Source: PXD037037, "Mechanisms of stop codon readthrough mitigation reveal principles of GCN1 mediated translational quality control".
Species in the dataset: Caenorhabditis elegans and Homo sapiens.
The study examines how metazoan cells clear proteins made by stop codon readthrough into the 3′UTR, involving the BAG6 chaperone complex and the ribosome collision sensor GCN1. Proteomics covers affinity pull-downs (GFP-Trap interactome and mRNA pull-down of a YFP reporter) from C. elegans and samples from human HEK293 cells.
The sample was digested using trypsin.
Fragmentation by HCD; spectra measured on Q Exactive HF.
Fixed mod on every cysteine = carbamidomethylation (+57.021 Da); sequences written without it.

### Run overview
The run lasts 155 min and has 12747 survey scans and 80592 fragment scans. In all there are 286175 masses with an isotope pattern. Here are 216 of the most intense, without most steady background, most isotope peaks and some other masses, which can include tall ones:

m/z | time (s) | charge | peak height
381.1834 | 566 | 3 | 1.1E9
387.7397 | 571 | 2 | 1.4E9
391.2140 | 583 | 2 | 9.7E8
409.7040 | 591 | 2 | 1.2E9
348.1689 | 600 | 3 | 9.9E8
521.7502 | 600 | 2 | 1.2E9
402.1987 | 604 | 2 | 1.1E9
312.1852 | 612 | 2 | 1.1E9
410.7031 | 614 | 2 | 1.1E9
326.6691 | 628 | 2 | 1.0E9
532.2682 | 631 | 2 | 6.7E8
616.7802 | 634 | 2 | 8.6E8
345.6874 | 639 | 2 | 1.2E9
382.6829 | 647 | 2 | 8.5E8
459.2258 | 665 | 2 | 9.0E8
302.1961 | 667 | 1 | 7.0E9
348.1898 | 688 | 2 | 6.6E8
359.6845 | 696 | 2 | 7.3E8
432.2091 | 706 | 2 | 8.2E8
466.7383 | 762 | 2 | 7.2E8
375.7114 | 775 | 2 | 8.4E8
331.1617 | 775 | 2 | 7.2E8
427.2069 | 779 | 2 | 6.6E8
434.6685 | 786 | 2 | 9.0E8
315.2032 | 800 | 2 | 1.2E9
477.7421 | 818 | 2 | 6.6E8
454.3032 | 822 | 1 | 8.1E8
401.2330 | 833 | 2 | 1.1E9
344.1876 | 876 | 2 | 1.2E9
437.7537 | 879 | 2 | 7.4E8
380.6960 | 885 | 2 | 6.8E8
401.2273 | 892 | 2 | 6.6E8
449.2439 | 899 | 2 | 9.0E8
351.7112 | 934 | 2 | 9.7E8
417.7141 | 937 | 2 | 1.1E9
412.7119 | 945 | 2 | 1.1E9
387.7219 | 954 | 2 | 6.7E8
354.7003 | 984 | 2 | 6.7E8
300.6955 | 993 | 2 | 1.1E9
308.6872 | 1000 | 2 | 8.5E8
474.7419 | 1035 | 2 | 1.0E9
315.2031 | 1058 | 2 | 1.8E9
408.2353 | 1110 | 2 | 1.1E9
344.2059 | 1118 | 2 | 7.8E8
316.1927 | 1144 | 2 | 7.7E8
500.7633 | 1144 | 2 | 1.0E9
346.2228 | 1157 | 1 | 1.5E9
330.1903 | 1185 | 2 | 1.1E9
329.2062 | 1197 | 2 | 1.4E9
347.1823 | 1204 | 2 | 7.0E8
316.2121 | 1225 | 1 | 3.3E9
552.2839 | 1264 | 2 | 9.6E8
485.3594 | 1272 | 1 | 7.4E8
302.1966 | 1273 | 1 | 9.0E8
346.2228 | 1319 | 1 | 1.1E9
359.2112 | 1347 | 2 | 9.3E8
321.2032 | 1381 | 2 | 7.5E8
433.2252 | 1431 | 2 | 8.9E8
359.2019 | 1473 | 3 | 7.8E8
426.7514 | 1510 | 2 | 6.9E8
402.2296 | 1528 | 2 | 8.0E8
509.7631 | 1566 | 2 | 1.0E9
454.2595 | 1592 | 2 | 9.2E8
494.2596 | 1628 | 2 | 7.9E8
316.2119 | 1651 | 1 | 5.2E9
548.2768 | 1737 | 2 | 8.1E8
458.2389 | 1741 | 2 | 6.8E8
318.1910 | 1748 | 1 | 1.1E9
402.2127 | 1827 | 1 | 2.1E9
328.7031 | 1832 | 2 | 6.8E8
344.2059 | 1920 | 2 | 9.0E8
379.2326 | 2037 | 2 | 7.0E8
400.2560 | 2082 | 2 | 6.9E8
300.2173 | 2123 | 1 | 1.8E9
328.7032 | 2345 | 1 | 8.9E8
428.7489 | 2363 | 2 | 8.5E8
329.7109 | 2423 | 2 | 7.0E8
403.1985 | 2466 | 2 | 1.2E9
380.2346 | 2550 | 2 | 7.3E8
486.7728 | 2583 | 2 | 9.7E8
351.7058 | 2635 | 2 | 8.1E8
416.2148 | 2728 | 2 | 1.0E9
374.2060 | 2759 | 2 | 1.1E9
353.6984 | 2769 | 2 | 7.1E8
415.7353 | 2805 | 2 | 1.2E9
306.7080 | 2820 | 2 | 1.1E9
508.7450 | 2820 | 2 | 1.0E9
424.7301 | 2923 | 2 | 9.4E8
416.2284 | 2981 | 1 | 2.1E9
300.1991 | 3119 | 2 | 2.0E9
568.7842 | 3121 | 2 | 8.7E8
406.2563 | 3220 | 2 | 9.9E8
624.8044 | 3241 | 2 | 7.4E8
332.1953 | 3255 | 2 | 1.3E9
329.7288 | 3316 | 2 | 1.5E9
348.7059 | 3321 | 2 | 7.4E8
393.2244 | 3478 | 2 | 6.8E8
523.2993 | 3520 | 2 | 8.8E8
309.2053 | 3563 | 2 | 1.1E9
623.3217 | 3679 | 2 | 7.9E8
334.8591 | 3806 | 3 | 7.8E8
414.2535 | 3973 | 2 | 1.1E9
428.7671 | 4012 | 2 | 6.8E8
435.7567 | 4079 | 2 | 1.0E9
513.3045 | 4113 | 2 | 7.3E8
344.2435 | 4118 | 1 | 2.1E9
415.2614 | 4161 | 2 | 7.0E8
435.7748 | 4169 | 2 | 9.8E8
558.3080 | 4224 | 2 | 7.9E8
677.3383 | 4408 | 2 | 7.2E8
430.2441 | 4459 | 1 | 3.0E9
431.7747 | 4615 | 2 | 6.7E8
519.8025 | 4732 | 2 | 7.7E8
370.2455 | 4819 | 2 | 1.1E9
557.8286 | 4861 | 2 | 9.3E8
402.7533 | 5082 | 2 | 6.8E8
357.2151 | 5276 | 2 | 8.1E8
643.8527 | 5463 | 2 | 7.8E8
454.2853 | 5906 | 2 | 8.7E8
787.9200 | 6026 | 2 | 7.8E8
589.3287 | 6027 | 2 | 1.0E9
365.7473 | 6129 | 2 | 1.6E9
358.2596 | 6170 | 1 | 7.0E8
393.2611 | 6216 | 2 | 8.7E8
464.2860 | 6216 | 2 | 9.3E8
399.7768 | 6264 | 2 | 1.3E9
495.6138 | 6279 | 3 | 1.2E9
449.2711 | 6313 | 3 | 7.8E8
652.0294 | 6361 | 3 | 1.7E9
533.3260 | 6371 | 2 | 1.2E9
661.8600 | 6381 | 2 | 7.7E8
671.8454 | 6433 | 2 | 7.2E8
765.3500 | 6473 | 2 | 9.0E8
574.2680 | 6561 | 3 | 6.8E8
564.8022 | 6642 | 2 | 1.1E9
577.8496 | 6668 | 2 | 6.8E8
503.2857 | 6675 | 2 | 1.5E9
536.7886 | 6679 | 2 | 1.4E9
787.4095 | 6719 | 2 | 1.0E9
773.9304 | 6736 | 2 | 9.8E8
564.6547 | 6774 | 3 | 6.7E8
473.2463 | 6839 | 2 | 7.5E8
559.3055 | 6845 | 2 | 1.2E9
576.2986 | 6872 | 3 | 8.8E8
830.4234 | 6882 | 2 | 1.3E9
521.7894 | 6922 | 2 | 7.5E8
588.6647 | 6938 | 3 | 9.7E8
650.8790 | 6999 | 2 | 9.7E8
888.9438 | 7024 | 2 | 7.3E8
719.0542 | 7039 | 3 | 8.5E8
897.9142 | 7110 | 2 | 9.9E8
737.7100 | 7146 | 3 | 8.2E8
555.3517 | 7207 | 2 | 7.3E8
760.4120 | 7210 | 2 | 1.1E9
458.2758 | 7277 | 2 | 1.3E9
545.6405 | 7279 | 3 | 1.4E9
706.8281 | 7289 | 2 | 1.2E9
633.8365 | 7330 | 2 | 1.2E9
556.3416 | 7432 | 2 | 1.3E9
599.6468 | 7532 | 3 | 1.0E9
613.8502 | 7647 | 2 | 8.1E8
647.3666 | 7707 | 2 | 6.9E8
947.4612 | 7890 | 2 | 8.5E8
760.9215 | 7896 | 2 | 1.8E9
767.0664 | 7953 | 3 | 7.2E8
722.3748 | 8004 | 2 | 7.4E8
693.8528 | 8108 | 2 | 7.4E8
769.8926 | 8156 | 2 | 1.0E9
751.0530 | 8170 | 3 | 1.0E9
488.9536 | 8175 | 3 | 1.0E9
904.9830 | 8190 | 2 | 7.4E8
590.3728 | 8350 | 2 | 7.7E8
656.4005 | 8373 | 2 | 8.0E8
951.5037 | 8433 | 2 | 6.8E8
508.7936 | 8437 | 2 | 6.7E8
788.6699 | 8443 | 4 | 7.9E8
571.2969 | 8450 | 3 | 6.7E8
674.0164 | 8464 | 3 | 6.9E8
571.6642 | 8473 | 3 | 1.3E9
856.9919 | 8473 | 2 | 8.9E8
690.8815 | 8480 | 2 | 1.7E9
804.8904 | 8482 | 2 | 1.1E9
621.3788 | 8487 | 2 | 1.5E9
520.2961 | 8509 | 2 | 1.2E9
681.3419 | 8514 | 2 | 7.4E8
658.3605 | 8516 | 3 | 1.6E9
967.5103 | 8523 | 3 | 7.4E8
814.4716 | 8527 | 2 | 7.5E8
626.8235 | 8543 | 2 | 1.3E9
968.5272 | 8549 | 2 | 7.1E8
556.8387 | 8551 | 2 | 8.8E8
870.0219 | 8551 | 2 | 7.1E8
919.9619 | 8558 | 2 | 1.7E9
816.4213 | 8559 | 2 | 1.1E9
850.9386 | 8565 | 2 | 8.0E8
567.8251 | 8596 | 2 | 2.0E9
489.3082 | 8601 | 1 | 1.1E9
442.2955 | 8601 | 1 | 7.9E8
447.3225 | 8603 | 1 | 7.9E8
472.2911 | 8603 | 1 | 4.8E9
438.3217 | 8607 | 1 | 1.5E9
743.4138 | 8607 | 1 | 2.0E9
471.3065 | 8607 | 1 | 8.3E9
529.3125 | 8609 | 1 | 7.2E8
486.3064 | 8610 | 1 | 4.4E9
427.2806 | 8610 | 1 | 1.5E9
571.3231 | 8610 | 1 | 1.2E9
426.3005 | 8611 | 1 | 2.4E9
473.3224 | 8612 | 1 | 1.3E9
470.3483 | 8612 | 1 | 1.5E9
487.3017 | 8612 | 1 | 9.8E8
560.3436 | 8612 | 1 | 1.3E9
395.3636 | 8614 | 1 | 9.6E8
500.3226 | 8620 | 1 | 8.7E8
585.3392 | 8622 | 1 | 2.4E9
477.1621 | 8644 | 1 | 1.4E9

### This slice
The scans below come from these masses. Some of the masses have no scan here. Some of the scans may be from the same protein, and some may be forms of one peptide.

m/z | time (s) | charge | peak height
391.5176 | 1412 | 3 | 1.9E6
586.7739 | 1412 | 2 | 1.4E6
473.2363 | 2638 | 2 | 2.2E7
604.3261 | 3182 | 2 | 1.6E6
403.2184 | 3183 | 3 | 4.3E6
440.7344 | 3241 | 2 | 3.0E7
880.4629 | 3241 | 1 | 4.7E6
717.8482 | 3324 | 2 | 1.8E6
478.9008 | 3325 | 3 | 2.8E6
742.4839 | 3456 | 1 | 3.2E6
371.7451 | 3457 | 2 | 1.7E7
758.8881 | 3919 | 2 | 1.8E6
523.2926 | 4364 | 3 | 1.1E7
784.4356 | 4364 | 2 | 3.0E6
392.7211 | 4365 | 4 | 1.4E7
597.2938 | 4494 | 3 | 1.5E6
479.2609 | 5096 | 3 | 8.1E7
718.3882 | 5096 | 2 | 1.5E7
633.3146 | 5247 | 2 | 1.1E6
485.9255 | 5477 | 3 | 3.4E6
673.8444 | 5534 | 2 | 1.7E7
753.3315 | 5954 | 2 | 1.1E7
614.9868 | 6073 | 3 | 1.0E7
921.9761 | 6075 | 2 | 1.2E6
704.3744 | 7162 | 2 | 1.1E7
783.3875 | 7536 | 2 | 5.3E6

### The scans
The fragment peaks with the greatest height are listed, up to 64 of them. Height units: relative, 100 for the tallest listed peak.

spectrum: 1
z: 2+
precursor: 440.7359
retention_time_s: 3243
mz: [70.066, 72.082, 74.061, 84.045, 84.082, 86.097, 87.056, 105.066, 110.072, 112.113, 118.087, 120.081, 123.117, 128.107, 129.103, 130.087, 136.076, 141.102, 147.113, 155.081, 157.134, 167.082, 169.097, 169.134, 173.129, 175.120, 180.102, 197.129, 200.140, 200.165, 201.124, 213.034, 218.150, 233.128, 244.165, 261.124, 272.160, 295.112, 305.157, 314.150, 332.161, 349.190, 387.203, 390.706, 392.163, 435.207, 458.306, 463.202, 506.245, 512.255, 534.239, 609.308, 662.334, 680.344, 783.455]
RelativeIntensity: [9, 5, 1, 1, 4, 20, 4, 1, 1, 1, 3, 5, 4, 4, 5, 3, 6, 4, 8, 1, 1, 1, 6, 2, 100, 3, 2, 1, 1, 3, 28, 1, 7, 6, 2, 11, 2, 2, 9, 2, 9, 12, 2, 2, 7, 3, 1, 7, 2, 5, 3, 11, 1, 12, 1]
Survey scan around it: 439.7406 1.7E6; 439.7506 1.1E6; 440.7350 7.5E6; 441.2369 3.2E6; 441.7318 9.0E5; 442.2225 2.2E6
Labelled peaks: y1 +K (147.113); y2 +A (218.150); y3 +M (349.190); y4 +Y (512.255); y5 +P (609.308); y5 2+ (305.157); y6 +A (680.344); b2 +SI (201.124); b3 +A (272.160); y1-H2O (129.103); y1-NH3 (130.087); y2-H2O (200.140); y3-NH3 (332.161); a2 (173.129); a3 (244.165); AP-CO internal (141.102); AP internal (169.097); PY-CO internal (233.128); PY internal (261.124); YM internal (295.112); PYM internal (392.163); APYM internal (463.202); imm(P) (70.066); imm(K-NH3) (84.082); imm(L/I) (86.097); imm(Y) (136.076)
Ranking: {"SIAPYMAK": "very high"}

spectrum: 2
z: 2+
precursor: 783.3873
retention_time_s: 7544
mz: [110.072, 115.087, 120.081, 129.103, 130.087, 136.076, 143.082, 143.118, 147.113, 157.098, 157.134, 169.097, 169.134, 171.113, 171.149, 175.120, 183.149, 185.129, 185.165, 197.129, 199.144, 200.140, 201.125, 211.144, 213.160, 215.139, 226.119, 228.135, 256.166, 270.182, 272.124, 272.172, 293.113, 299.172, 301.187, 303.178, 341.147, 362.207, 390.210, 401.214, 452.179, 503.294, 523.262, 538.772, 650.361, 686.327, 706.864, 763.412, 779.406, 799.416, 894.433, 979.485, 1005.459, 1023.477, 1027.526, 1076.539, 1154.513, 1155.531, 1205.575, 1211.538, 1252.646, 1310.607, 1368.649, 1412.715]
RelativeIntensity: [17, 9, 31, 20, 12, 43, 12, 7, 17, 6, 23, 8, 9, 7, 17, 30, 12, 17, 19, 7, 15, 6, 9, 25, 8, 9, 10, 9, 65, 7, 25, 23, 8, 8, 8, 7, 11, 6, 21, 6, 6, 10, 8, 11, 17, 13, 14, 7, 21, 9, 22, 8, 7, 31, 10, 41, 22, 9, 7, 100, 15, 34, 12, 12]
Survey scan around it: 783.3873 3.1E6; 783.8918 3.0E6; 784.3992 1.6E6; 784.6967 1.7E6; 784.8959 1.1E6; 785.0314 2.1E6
Labelled peaks: y1 +R (175.120); y3 +GA (303.178); y4 +S (390.210); y5 +I (503.294); y6 +F (650.361); y7 +E (779.406); y8 +D (894.433); y9 +E (1023.477); y10 +M (1154.513); y11 +G (1211.538); y12 +V (1310.607); b2 +AA (143.082); b3 +I (256.166); y9-H2O (1005.459); a2 (115.087); VG-CO internal (129.103); VG internal (157.098); AI-CO internal (157.134); AI internal (185.129); IV-CO internal (185.165); IS internal (201.125); IV internal (213.160); IVG internal (270.182); imm(F) (120.081)
Ranking: {"AAIVGMEDEFISGAR": "very high"}
Likely also present: VVYEPSELAQEFR/2 at m/z 783.90, with b2 (199.144); b3 (362.207); y6 (763.412); y8 (979.485); y9 (1076.539); y10 (1205.575); y11 (1368.649)

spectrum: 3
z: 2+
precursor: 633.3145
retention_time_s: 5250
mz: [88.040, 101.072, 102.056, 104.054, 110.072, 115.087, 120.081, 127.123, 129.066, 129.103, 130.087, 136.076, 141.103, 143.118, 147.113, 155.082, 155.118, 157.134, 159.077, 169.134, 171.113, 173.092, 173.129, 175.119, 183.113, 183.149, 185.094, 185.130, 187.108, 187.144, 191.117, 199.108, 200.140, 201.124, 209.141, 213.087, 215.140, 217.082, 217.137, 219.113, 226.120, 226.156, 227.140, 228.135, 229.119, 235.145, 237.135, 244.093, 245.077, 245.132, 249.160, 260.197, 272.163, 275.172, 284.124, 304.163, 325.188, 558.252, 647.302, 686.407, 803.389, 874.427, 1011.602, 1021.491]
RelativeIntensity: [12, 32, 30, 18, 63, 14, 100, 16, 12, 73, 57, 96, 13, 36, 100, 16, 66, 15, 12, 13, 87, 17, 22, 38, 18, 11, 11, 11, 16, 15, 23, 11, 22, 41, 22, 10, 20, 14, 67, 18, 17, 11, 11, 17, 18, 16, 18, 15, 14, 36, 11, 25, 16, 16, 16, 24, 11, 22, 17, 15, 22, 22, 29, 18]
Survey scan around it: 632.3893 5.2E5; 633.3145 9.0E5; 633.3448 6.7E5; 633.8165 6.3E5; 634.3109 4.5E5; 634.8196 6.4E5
Labelled peaks: y1 +K (147.113); y3 +GA (275.172); y6 +DQE (647.302); y8 +GV (803.389); y9 +A (874.427); y10 +F (1021.491); b2 +ML (245.132); y1-H2O (129.103); y1-NH3 (130.087); y2-H2O (200.140); y2-NH3 (201.124); a2 (217.137); AGV internal (228.135); imm(D) (88.040); imm(Q) (101.072); imm(E) (102.056); imm(M) (104.054); imm(F) (120.081)
Ranking: {"MLFAGVDQEGAK": "very high"}

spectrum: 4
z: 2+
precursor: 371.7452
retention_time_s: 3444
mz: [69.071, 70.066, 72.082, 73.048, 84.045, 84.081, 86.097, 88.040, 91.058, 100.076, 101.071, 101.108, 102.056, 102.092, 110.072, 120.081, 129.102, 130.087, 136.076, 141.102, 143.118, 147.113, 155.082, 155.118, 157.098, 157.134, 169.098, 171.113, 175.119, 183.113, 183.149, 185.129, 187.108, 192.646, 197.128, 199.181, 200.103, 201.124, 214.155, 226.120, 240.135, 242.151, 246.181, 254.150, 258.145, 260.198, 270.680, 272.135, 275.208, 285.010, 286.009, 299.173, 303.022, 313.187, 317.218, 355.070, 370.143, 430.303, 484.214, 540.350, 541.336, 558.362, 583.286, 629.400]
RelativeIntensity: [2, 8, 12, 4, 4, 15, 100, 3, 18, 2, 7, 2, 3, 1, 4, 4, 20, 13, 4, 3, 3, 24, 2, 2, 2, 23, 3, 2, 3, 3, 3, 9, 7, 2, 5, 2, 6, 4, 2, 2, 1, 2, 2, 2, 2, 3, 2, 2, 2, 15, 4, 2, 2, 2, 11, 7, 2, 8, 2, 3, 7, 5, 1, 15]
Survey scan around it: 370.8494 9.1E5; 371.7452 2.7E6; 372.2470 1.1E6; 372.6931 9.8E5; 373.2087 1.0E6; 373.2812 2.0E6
Labelled peaks: y1 +K (147.113); y2 +L (260.198); y3 +G (317.218); y4 +I (430.303); y5 +Q (558.362); y6 +A (629.400); b2 +LA (185.129); b3 +Q (313.187); y1-H2O (129.102); y1-NH3 (130.087); y5-NH3 (541.336); a2 (157.134); IG-CO internal (143.118); IG internal (171.113); AQ internal (200.103); QI-CO internal (214.155); QI internal (242.151); QIG internal (299.173); imm(Q-NH3) (84.045); imm(K-NH3) (84.081); imm(L/I) (86.097); imm(Q) (101.071); imm(K) (101.108)
Ranking: {"LAQIGLK": "very high"}

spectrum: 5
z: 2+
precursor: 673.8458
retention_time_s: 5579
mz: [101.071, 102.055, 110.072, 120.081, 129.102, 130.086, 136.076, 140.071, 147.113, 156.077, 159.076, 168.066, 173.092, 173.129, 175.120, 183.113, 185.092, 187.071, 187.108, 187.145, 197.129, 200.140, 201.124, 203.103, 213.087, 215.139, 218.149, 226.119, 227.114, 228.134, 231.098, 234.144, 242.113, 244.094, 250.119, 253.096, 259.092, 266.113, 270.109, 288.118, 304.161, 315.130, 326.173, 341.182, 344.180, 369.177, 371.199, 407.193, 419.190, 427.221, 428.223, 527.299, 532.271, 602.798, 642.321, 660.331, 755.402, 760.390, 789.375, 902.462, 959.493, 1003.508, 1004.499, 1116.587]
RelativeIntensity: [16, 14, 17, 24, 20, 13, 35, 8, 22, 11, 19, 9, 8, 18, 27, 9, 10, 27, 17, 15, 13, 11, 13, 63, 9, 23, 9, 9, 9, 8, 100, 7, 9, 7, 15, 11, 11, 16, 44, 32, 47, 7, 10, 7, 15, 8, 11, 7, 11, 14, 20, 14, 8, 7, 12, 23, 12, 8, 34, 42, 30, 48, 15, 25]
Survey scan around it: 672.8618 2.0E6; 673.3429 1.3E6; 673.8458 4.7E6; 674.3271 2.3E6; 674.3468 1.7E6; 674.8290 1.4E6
Labelled peaks: y1 +R (175.120); y2 +E (304.161); y3 +D (419.190); y4 +I (532.271); y5 +Q (660.331); y6 +E (789.375); y7 +L (902.462); y8 +T (1003.508); y9 +L (1116.587); b2 +TE (231.098); b3 +L (344.180); y5-H2O (642.321); b2-H2O (213.087); b3-H2O (326.173); b4-H2O (427.221); a2 (203.103); LT-CO internal (187.145); LT-H2O internal (197.129); LT internal (215.139); imm(Q) (101.071); imm(E) (102.055)
Ranking: {"TELTLEQIDER": "very high"}
Likely also present: DATVGFLDVGHSK/2 at m/z 673.34, with y1 (147.113); b2 (187.071); y2 (234.144); b3 (288.118); y4 (428.223); y7 (755.402); y9 (959.493)

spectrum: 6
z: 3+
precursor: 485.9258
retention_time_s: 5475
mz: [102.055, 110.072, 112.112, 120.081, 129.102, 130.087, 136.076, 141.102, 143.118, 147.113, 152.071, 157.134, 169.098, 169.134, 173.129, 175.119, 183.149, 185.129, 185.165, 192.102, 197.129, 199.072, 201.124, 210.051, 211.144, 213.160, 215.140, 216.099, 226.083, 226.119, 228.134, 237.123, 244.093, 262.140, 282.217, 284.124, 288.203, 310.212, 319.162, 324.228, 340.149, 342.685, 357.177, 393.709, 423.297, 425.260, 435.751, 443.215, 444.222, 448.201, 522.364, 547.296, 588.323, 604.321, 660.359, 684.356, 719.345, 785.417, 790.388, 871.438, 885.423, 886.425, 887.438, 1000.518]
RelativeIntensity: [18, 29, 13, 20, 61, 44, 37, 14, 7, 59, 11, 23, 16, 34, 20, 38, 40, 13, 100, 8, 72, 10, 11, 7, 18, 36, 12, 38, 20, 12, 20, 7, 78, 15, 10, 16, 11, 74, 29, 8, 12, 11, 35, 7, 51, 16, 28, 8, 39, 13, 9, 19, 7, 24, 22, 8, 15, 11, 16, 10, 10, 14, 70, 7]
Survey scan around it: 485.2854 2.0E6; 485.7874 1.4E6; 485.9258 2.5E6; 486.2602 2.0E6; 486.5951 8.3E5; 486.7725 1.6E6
Labelled peaks: y1 +R (175.119); y2 +L (288.203); y4 +YH[Oxidation] (604.321); y5 +D (719.345); y6 +A (790.388); y7 +P (887.438); y7 2+ (444.222); y8 +L (1000.518); b2 +VL (213.160); a2 (185.165); PAD internal (284.124); LNE internal (357.177); imm(E) (102.055); imm(H) (110.072); imm(Y) (136.076)
Ranking: {"VLNELPADYH[Oxidation]LR": "low"}

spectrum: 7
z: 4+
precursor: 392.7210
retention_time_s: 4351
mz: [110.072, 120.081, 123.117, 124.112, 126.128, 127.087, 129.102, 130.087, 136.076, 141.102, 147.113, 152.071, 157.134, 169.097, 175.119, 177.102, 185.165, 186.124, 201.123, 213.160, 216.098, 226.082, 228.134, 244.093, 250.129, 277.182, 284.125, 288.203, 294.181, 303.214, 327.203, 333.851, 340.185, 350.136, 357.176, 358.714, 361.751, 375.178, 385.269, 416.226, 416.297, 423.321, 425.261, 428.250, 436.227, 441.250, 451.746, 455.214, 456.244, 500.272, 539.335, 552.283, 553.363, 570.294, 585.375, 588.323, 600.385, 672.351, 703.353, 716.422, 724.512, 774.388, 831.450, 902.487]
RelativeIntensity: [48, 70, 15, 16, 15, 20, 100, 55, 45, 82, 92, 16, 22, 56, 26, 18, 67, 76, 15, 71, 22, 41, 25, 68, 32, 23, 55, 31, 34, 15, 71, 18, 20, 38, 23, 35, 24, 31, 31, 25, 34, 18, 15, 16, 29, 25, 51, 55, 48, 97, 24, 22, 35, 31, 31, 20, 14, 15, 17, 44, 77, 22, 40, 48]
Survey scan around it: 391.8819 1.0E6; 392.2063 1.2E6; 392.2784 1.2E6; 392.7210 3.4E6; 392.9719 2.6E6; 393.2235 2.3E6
Labelled peaks: y1 +K (147.113); y2 +R (303.214); y3 +L (416.297); y4 2+ +H (277.182); y5 +Y (716.422); y5 2+ (358.714); y6 +D (831.450); y6 2+ (416.226); y7 +A (902.487); y7 2+ (451.746); y8 2+ +P (500.272); y8 3+ (333.851); b2 +VL (213.160); b3 +N (327.203); b4 +E (456.244); y1-H2O (129.102); y1-NH3 (130.087); a2 (185.165); a4 (428.250); PAD internal (284.125); ELP internal (340.185); ADY internal (350.136); LNE internal (357.176); imm(H) (110.072); imm(Y) (136.076)
Ranking: {"VLNELPADYHLRK": "very high"}

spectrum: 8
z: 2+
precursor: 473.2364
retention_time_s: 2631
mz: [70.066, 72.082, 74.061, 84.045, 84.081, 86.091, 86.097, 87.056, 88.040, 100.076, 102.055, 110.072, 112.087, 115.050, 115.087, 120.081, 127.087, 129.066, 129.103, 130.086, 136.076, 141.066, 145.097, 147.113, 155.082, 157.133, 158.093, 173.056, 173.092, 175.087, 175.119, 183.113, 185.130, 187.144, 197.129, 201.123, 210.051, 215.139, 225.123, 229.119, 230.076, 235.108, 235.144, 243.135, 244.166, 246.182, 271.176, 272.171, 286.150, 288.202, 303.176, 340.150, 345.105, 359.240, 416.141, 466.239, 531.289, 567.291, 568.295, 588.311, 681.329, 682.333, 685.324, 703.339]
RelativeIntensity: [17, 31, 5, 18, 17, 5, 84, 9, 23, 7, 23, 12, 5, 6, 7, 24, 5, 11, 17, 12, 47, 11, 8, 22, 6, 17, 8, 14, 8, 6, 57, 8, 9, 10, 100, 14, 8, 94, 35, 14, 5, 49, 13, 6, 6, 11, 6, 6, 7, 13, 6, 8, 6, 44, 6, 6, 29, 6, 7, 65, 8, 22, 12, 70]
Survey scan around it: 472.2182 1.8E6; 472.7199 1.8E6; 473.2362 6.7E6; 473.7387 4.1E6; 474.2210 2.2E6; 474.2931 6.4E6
Labelled peaks: y1 +R (175.119); y2 +L (288.202); y3 +A (359.240); y5 +GD (531.289); y6 +G (588.311); y7 +D (703.339); b2 +EL (243.135); y1-NH3 (158.093); y2-NH3 (271.176); y7-H2O (685.324); b2-H2O (225.123); b3-H2O (340.150); a1 (102.055); a2 (215.139); GG-CO internal (87.056); GG internal (115.050); AL-CO internal (157.133); DG internal (173.056); AL internal (185.130); LD-CO internal (201.123); LD internal (229.119); DGG internal (230.076); DGGD internal (345.105); imm(E-H2O) (84.045); imm(L/I) (86.097); imm(D) (88.040); imm(R-NH3) (112.087)
Ranking: {"ELDGGDALR": "high"}

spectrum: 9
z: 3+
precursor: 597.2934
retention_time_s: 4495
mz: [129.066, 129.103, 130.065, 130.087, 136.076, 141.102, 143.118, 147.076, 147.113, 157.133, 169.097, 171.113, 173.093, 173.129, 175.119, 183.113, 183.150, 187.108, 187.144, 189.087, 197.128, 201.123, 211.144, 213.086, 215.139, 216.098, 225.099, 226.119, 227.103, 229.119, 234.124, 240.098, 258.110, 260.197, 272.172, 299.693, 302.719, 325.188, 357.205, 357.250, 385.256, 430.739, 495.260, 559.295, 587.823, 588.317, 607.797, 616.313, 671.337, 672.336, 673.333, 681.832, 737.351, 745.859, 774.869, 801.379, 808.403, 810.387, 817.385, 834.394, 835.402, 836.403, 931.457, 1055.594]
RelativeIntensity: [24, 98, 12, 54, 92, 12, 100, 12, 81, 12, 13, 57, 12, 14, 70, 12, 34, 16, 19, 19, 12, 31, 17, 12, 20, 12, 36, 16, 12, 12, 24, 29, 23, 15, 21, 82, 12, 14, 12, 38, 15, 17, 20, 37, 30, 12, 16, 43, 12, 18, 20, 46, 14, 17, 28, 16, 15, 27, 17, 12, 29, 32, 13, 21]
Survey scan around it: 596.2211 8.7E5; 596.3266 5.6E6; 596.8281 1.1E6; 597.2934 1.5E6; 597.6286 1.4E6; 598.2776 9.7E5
Labelled peaks: y1 +R (175.119); y3 +PL (385.256); y5 2+ +GR (299.693); y6 2+ +N[Deamidated] (357.205); y7 2+ +F (430.739); y8 2+ +E (495.260); y10 2+ +GA (559.295); y11 2+ +N (616.313); y12 2+ +M (681.832); y13 2+ +Q (745.859); y14 2+ +E (810.387); b2 +AV (171.113); y11-NH3 2+ (607.797); y12-NH3 2+ (673.333); y13-NH3 2+ (737.351); y14-H2O 2+ (801.379); a2 (143.118); GAE-H2O internal (240.098); GAE internal (258.110)
Ranking: {"AVEQMNGAEFN[Deamidated]GRPLR": "very high"}

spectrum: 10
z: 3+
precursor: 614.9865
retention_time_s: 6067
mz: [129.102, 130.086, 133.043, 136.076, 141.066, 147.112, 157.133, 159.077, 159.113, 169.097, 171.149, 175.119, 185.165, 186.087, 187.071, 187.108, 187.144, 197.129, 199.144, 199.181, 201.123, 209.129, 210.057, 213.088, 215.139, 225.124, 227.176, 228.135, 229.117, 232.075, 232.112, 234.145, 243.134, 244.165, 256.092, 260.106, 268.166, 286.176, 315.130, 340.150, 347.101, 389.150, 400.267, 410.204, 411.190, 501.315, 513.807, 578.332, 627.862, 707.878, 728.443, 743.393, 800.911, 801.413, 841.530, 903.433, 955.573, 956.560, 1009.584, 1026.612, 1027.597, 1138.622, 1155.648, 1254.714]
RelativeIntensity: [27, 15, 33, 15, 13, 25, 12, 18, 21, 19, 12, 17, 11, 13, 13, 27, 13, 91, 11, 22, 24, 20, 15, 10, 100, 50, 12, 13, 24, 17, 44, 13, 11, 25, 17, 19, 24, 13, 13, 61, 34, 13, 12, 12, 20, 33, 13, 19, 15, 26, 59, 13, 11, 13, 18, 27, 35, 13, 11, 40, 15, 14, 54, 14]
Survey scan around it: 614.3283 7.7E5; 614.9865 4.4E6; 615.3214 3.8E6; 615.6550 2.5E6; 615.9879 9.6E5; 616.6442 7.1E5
Labelled peaks: y1 +K (147.112); y2 +P (244.165); y3 +R (400.267); y4 +T (501.315); y6 +NL (728.443); y7 +L (841.530); y8 +N (955.573); y9 +A (1026.612); y9 2+ (513.807); y10 +E (1155.648); y10 2+ (578.332); y11 +V (1254.714); y11 2+ (627.862); y12 2+ +C (707.878); y13 2+ +A (743.393); y14 2+ +D (800.911); b2 +EL (243.134); y1-H2O (129.102); y1-NH3 (130.086); y9-NH3 (1009.584); y10-NH3 (1138.622); b2-H2O (225.124); b3-H2O (340.150); b4-H2O (411.190); a2 (215.139); DA-CO internal (159.077); AN internal (186.087); DA internal (187.071); LD-CO internal (201.123); NL internal (228.135); LD internal (229.117); AC internal (232.075); CV-CO internal (232.112); CV internal (260.106); EAN internal (315.130); DAC internal (347.101); CVE internal (389.150); imm(C(cam)) (133.043); y14 2+ isotope (801.413)
Ranking: {"ELDACVEANLNLTRPK": "very high"}

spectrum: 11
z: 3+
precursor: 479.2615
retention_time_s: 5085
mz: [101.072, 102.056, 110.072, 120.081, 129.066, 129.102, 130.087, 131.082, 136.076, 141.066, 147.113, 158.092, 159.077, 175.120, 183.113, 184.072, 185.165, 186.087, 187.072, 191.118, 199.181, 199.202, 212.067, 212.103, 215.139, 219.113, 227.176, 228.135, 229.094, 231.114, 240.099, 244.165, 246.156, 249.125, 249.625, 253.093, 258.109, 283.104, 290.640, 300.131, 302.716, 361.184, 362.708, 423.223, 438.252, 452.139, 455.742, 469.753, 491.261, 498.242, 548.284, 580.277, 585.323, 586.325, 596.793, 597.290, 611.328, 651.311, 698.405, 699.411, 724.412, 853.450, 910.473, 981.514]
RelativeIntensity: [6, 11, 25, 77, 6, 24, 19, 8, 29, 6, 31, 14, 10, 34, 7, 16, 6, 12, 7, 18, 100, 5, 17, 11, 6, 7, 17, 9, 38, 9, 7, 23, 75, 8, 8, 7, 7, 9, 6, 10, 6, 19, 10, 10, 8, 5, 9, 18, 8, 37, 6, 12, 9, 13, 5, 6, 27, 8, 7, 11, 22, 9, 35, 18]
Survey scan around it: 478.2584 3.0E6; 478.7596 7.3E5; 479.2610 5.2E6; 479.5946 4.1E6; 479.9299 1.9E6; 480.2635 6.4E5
Labelled peaks: y1 +R (175.120); y2 +A (246.156); y3 +D (361.184); y4 +H (498.242); y4 2+ (249.625); y5 +L (611.328); y6 +L (724.412); y6 2+ (362.708); y7 +E (853.450); y8 +G (910.473); y8 2+ (455.742); y9 +A (981.514); y9 2+ (491.261); y10 2+ +N (548.284); b2 +LI (227.176); y1-NH3 (158.092); y11-NH3 2+ (596.793); a2 (199.181); AG-CO internal (101.072); AG internal (129.066); GE-CO internal (159.077); NA internal (186.087); GE internal (187.072); IN internal (228.135); NN internal (229.094); AGE-H2O internal (240.099); HD internal (253.093); AGE internal (258.109); NNA internal (300.131); imm(E) (102.056); imm(H) (110.072); y11-NH3 2+ isotope (597.290)
Ranking: {"LINNAGELLHDAR": "very high"}

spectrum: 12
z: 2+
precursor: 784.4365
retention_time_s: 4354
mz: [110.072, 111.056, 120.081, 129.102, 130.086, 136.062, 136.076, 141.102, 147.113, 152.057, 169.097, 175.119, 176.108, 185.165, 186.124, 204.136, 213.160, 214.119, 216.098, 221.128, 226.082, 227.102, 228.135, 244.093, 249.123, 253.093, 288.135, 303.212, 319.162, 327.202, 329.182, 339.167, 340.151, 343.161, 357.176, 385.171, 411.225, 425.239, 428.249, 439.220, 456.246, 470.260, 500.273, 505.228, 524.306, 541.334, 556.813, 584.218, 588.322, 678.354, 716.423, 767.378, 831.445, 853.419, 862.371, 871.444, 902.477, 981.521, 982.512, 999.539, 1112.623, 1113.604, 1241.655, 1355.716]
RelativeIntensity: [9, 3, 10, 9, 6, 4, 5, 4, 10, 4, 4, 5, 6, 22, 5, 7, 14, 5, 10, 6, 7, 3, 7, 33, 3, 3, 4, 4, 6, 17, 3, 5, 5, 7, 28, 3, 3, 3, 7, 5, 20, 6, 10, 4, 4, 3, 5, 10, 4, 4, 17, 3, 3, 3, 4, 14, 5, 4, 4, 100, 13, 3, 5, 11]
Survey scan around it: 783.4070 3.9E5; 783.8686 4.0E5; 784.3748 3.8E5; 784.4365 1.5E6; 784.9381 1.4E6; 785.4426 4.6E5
The same neutral mass as scan 7, in a different charge state and at about the same time. The peaks in common include scan 7's b3, b4, y1, y2, y5, y6, y7 and y8 2+.
Labelled peaks: y1 +K (147.113); y2 +R (303.212); y5 +YHL (716.423); y6 +D (831.445); y7 +A (902.477); y8 +P (999.539); y8 2+ (500.273); y9 +L (1112.623); y9 2+ (556.813); y10 +E (1241.655); y11 +N (1355.716); y11 2+ (678.354); b2 +VL (213.160); b3 +N (327.202); b4 +E (456.246); y1-H2O (129.102); y1-NH3 (130.086); y8-H2O (981.521); y8-NH3 (982.512); b4-NH3 (439.220); a2 (185.165); a4 (428.249); PA-CO internal (141.102); PA internal (169.097); NE-CO internal (216.098); NE-H2O internal (226.082); LN internal (228.135); NE internal (244.093); LNE-H2O internal (339.167); LNE internal (357.176); ELPA internal (411.225); LNEL internal (470.260); imm(H) (110.072); imm(Y) (136.076)
Ranking: {"VLNELPADYHLRK": "very high"}

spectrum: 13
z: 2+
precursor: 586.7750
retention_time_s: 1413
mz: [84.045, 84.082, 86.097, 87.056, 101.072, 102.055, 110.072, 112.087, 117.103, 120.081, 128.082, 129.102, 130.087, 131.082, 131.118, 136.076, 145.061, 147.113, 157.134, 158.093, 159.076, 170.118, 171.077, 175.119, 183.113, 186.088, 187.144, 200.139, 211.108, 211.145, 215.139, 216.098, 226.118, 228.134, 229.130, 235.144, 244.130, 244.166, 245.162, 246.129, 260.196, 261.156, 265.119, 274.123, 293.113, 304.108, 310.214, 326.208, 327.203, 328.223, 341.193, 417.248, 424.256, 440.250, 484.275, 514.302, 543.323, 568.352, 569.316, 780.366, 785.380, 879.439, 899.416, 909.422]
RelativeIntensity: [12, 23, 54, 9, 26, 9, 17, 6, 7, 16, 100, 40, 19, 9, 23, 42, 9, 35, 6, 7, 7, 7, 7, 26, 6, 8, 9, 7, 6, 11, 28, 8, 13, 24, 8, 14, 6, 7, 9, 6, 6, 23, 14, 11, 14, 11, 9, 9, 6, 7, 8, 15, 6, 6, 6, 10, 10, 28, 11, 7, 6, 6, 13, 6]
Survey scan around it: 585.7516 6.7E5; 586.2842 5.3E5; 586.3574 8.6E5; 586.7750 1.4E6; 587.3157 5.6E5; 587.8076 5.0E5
Labelled peaks: y1 +K (147.113); y3 +GH (341.193); y7 (785.380); y8 +N (899.416); b2 +LC (274.123); y1-H2O (129.102); y1-NH3 (130.087); a2 (246.129); imm(K-NH3) (84.082); imm(L/I) (86.097); imm(N) (87.056); imm(H) (110.072)
Ranking: {"LCNTDLDGHK": "high"}

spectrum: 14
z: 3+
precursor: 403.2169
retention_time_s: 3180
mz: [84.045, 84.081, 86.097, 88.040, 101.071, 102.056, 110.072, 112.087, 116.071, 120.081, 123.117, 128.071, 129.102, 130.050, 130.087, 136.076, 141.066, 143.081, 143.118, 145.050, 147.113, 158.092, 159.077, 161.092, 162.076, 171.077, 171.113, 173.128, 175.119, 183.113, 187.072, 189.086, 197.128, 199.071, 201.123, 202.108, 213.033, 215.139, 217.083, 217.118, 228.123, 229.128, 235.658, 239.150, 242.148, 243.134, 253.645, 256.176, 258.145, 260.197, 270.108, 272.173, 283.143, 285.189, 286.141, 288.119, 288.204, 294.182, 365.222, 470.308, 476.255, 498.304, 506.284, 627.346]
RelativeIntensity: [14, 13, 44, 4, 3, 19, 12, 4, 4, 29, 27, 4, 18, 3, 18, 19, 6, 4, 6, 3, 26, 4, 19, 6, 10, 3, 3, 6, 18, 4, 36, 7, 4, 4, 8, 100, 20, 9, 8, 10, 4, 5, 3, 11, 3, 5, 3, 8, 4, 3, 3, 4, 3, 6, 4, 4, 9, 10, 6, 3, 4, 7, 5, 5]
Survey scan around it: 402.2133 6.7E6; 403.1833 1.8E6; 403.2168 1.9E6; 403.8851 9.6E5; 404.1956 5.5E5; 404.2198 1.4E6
Labelled peaks: y1 +K (147.113); y2 +F (294.182); y3 +A (365.222); y3 2+ (183.113); b2 +VR (256.176); b4 +LE (498.304); b5 +E (627.346); y1-H2O (129.102); y1-NH3 (130.087); y4-H2O (476.255); b2-NH3 (239.150); b2-NH3 2+ (120.081); a4 (470.308); SEA-H2O internal (270.108); SEA internal (288.119); imm(E-H2O) (84.045); imm(K-NH3) (84.081); imm(L/I) (86.097); imm(E) (102.056); imm(R-NH3) (112.087)
Ranking: {"VRLEESEAFK": "very high"}

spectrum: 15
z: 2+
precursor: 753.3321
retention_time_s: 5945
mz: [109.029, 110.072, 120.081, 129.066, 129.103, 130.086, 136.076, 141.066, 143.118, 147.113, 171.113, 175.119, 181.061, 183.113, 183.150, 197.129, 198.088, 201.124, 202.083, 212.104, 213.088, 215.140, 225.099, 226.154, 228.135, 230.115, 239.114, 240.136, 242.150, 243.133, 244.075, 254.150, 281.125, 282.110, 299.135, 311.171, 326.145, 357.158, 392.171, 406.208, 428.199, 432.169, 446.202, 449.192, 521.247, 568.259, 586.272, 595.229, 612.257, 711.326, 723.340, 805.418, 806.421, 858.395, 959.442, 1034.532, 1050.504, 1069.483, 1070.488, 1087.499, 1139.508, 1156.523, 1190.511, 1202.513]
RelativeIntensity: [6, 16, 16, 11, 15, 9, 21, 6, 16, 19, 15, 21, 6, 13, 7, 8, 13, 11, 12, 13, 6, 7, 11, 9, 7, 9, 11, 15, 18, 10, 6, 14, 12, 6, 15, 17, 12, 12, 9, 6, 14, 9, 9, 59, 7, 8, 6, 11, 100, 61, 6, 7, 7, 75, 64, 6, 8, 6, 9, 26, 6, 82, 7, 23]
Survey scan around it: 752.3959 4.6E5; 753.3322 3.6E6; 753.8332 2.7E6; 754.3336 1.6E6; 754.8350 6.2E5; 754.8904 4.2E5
Labelled peaks: no ion series assigned
Ranking: unassigned

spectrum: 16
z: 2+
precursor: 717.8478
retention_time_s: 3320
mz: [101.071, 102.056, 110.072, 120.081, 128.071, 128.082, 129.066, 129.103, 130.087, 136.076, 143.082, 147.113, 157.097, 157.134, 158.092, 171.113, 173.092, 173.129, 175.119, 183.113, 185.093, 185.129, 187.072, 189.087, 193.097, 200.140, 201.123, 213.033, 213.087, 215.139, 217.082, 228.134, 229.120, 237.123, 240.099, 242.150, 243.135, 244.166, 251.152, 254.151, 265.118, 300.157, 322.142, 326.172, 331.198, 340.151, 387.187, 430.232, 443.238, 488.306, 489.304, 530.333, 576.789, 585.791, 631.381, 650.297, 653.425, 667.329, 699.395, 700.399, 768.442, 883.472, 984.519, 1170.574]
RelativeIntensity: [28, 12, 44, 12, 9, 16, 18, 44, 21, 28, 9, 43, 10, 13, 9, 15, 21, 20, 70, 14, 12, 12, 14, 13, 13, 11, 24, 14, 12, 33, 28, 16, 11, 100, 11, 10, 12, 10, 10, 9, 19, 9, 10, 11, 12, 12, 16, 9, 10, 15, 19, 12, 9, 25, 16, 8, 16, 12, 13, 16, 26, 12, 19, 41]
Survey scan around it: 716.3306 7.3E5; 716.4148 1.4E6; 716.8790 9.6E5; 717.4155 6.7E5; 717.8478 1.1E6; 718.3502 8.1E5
Labelled peaks: y1 +R (175.119); y4 +LLE (530.333); y5 +T (631.381); y6 +H (768.442); y7 +D (883.472); y8 +T (984.519); y10 +GE (1170.574); y10 2+ (585.791); y11 2+ +Y (667.329); b2 +TY (265.118); b3 +G (322.142); y1-NH3 (158.092); y10-H2O 2+ (576.789); a2 (237.123); imm(E) (102.056); imm(H) (110.072); imm(Y) (136.076)
Ranking: {"TYGETDHTLLER": "very high"}

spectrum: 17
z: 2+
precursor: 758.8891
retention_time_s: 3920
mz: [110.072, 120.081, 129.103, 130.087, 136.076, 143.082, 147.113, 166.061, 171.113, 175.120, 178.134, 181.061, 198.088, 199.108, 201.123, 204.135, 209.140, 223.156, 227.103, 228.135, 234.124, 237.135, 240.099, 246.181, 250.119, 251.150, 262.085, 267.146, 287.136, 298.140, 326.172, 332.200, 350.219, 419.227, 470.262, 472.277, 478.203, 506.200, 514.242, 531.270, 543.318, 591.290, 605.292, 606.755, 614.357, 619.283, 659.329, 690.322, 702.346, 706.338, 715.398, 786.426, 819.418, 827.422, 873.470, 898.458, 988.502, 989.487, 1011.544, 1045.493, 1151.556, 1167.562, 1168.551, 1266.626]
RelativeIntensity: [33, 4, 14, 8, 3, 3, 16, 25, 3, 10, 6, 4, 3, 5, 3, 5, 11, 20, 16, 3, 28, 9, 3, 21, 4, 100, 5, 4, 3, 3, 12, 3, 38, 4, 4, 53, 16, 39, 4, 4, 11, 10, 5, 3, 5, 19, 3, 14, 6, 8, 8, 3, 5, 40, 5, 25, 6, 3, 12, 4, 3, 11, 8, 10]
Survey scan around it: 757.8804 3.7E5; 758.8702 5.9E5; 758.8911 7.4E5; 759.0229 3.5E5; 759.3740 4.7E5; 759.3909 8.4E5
Labelled peaks: no ion series assigned
Ranking: no confident match

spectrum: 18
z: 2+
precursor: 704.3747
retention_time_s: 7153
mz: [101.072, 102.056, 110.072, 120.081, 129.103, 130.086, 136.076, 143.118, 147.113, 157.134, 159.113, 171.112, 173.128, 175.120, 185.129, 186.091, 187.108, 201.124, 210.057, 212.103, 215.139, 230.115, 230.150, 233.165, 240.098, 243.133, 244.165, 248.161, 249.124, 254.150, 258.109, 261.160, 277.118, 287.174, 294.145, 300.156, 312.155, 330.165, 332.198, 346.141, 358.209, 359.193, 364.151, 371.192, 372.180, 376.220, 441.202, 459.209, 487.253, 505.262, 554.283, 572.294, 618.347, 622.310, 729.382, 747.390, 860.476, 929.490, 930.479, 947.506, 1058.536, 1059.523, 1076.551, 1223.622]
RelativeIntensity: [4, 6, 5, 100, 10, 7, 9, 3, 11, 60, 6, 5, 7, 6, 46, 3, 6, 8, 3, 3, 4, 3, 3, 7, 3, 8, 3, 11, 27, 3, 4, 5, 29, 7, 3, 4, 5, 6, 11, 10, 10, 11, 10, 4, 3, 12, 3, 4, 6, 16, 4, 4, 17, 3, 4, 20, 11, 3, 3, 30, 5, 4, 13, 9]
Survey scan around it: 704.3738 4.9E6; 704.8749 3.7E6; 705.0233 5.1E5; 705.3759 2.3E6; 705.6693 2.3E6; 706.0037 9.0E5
Labelled peaks: y1 +K (147.113); y2 +T (248.161); y3 +Q (376.220); y4 +E (505.262); y5 +L (618.347); y6 +E (747.390); y7 +I (860.476); y8 +S (947.506); y9 +E (1076.551); y10 +F (1223.622); b2 +AL (185.129); b3 +F (332.198); y1-H2O (129.103); y1-NH3 (130.086); y2-H2O (230.150); y3-H2O (358.209); y3-NH3 (359.193); y4-H2O (487.253); y6-H2O (729.382); y8-H2O (929.490); y8-NH3 (930.479); y9-H2O (1058.536); y9-NH3 (1059.523); a2 (157.134); SI-CO internal (173.128); SI internal (201.124); QT-H2O internal (212.103); IE-CO internal (215.139); QT internal (230.115); LF-CO internal (233.165); EQ-H2O internal (240.098); IE internal (243.133); FE-CO internal (249.124); EQ internal (258.109); LF internal (261.160); FE internal (277.118); ESI-H2O internal (312.155); ESI internal (330.165); FES-H2O internal (346.141); FES internal (364.151); LEQ internal (371.192); ELE internal (372.180); ESIE internal (459.209); imm(Q) (101.072); imm(E) (102.056); imm(F) (120.081)
Ranking: {"ALFESIELEQTK": "very high"}

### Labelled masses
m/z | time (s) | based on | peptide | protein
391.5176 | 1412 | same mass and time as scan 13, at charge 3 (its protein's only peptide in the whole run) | LCNTDLDGHK | rsp-8 (rests on one peptide)
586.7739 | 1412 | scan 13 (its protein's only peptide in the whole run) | LCNTDLDGHK | rsp-8 (rests on one peptide)
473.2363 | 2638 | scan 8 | ELDGGDALR | C35B1.5
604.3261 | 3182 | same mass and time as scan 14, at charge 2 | VRLEESEAFK | uso-1
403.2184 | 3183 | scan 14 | VRLEESEAFK | uso-1
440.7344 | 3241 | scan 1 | SIAPYMAK | ndua-8
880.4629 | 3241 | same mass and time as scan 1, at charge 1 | SIAPYMAK | ndua-8
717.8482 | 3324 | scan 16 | TYGETDHTLLER | hpd-1
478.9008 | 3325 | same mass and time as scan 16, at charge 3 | TYGETDHTLLER | hpd-1
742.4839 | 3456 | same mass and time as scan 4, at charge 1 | LAQIGLK | ndub-3
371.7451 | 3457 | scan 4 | LAQIGLK | ndub-3
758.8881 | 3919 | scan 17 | unknown | -
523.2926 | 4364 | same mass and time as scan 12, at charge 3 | VLNELPADYHLRK | ndua-8
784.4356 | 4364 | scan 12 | VLNELPADYHLRK | ndua-8
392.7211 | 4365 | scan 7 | VLNELPADYHLRK | ndua-8
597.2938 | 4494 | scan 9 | AVEQMNGAEFN[Deamidated]GRPLR | rbm-3.1
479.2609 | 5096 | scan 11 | LINNAGELLHDAR | C35B1.5
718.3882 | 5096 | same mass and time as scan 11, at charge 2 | LINNAGELLHDAR | C35B1.5
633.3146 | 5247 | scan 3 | MLFAGVDQEGAK | pas-5
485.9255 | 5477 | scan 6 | VLNELPADYH[Oxidation]LR (only a guess) | ndua-8, if the peptide is right
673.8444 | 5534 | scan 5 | TELTLEQIDER | mrpl-40
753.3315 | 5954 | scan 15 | unknown | -
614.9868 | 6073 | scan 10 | ELDACVEANLNLTRPK | ndua-8
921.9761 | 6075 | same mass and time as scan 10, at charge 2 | ELDACVEANLNLTRPK | ndua-8
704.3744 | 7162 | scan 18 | ALFESIELEQTK | hpd-1
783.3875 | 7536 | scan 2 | AAIVGMEDEFISGAR | dnpp-1

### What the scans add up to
- Scans 1, 7, 10 and 12: 3 peptides of NADH dehydrogenase [ubiquinone] 1 alpha subcomplex subunit 8 (ndua-8, Q9BL03). These scans cover residues 30-37, 110-125 and 156-168 of its 183 residues. Scan 6 may belong here too.
- Scans 8 and 11: 2 peptides of Thioredoxin domain-containing protein (C35B1.5, O45060). These scans cover residues 17-25 and 114-126 of its 151 residues.
- Scans 16 and 18: 2 peptides of 4-hydroxyphenylpyruvate dioxygenase (hpd-1, Q22633). These scans cover residues 137-148 and 367-378 of its 393 residues.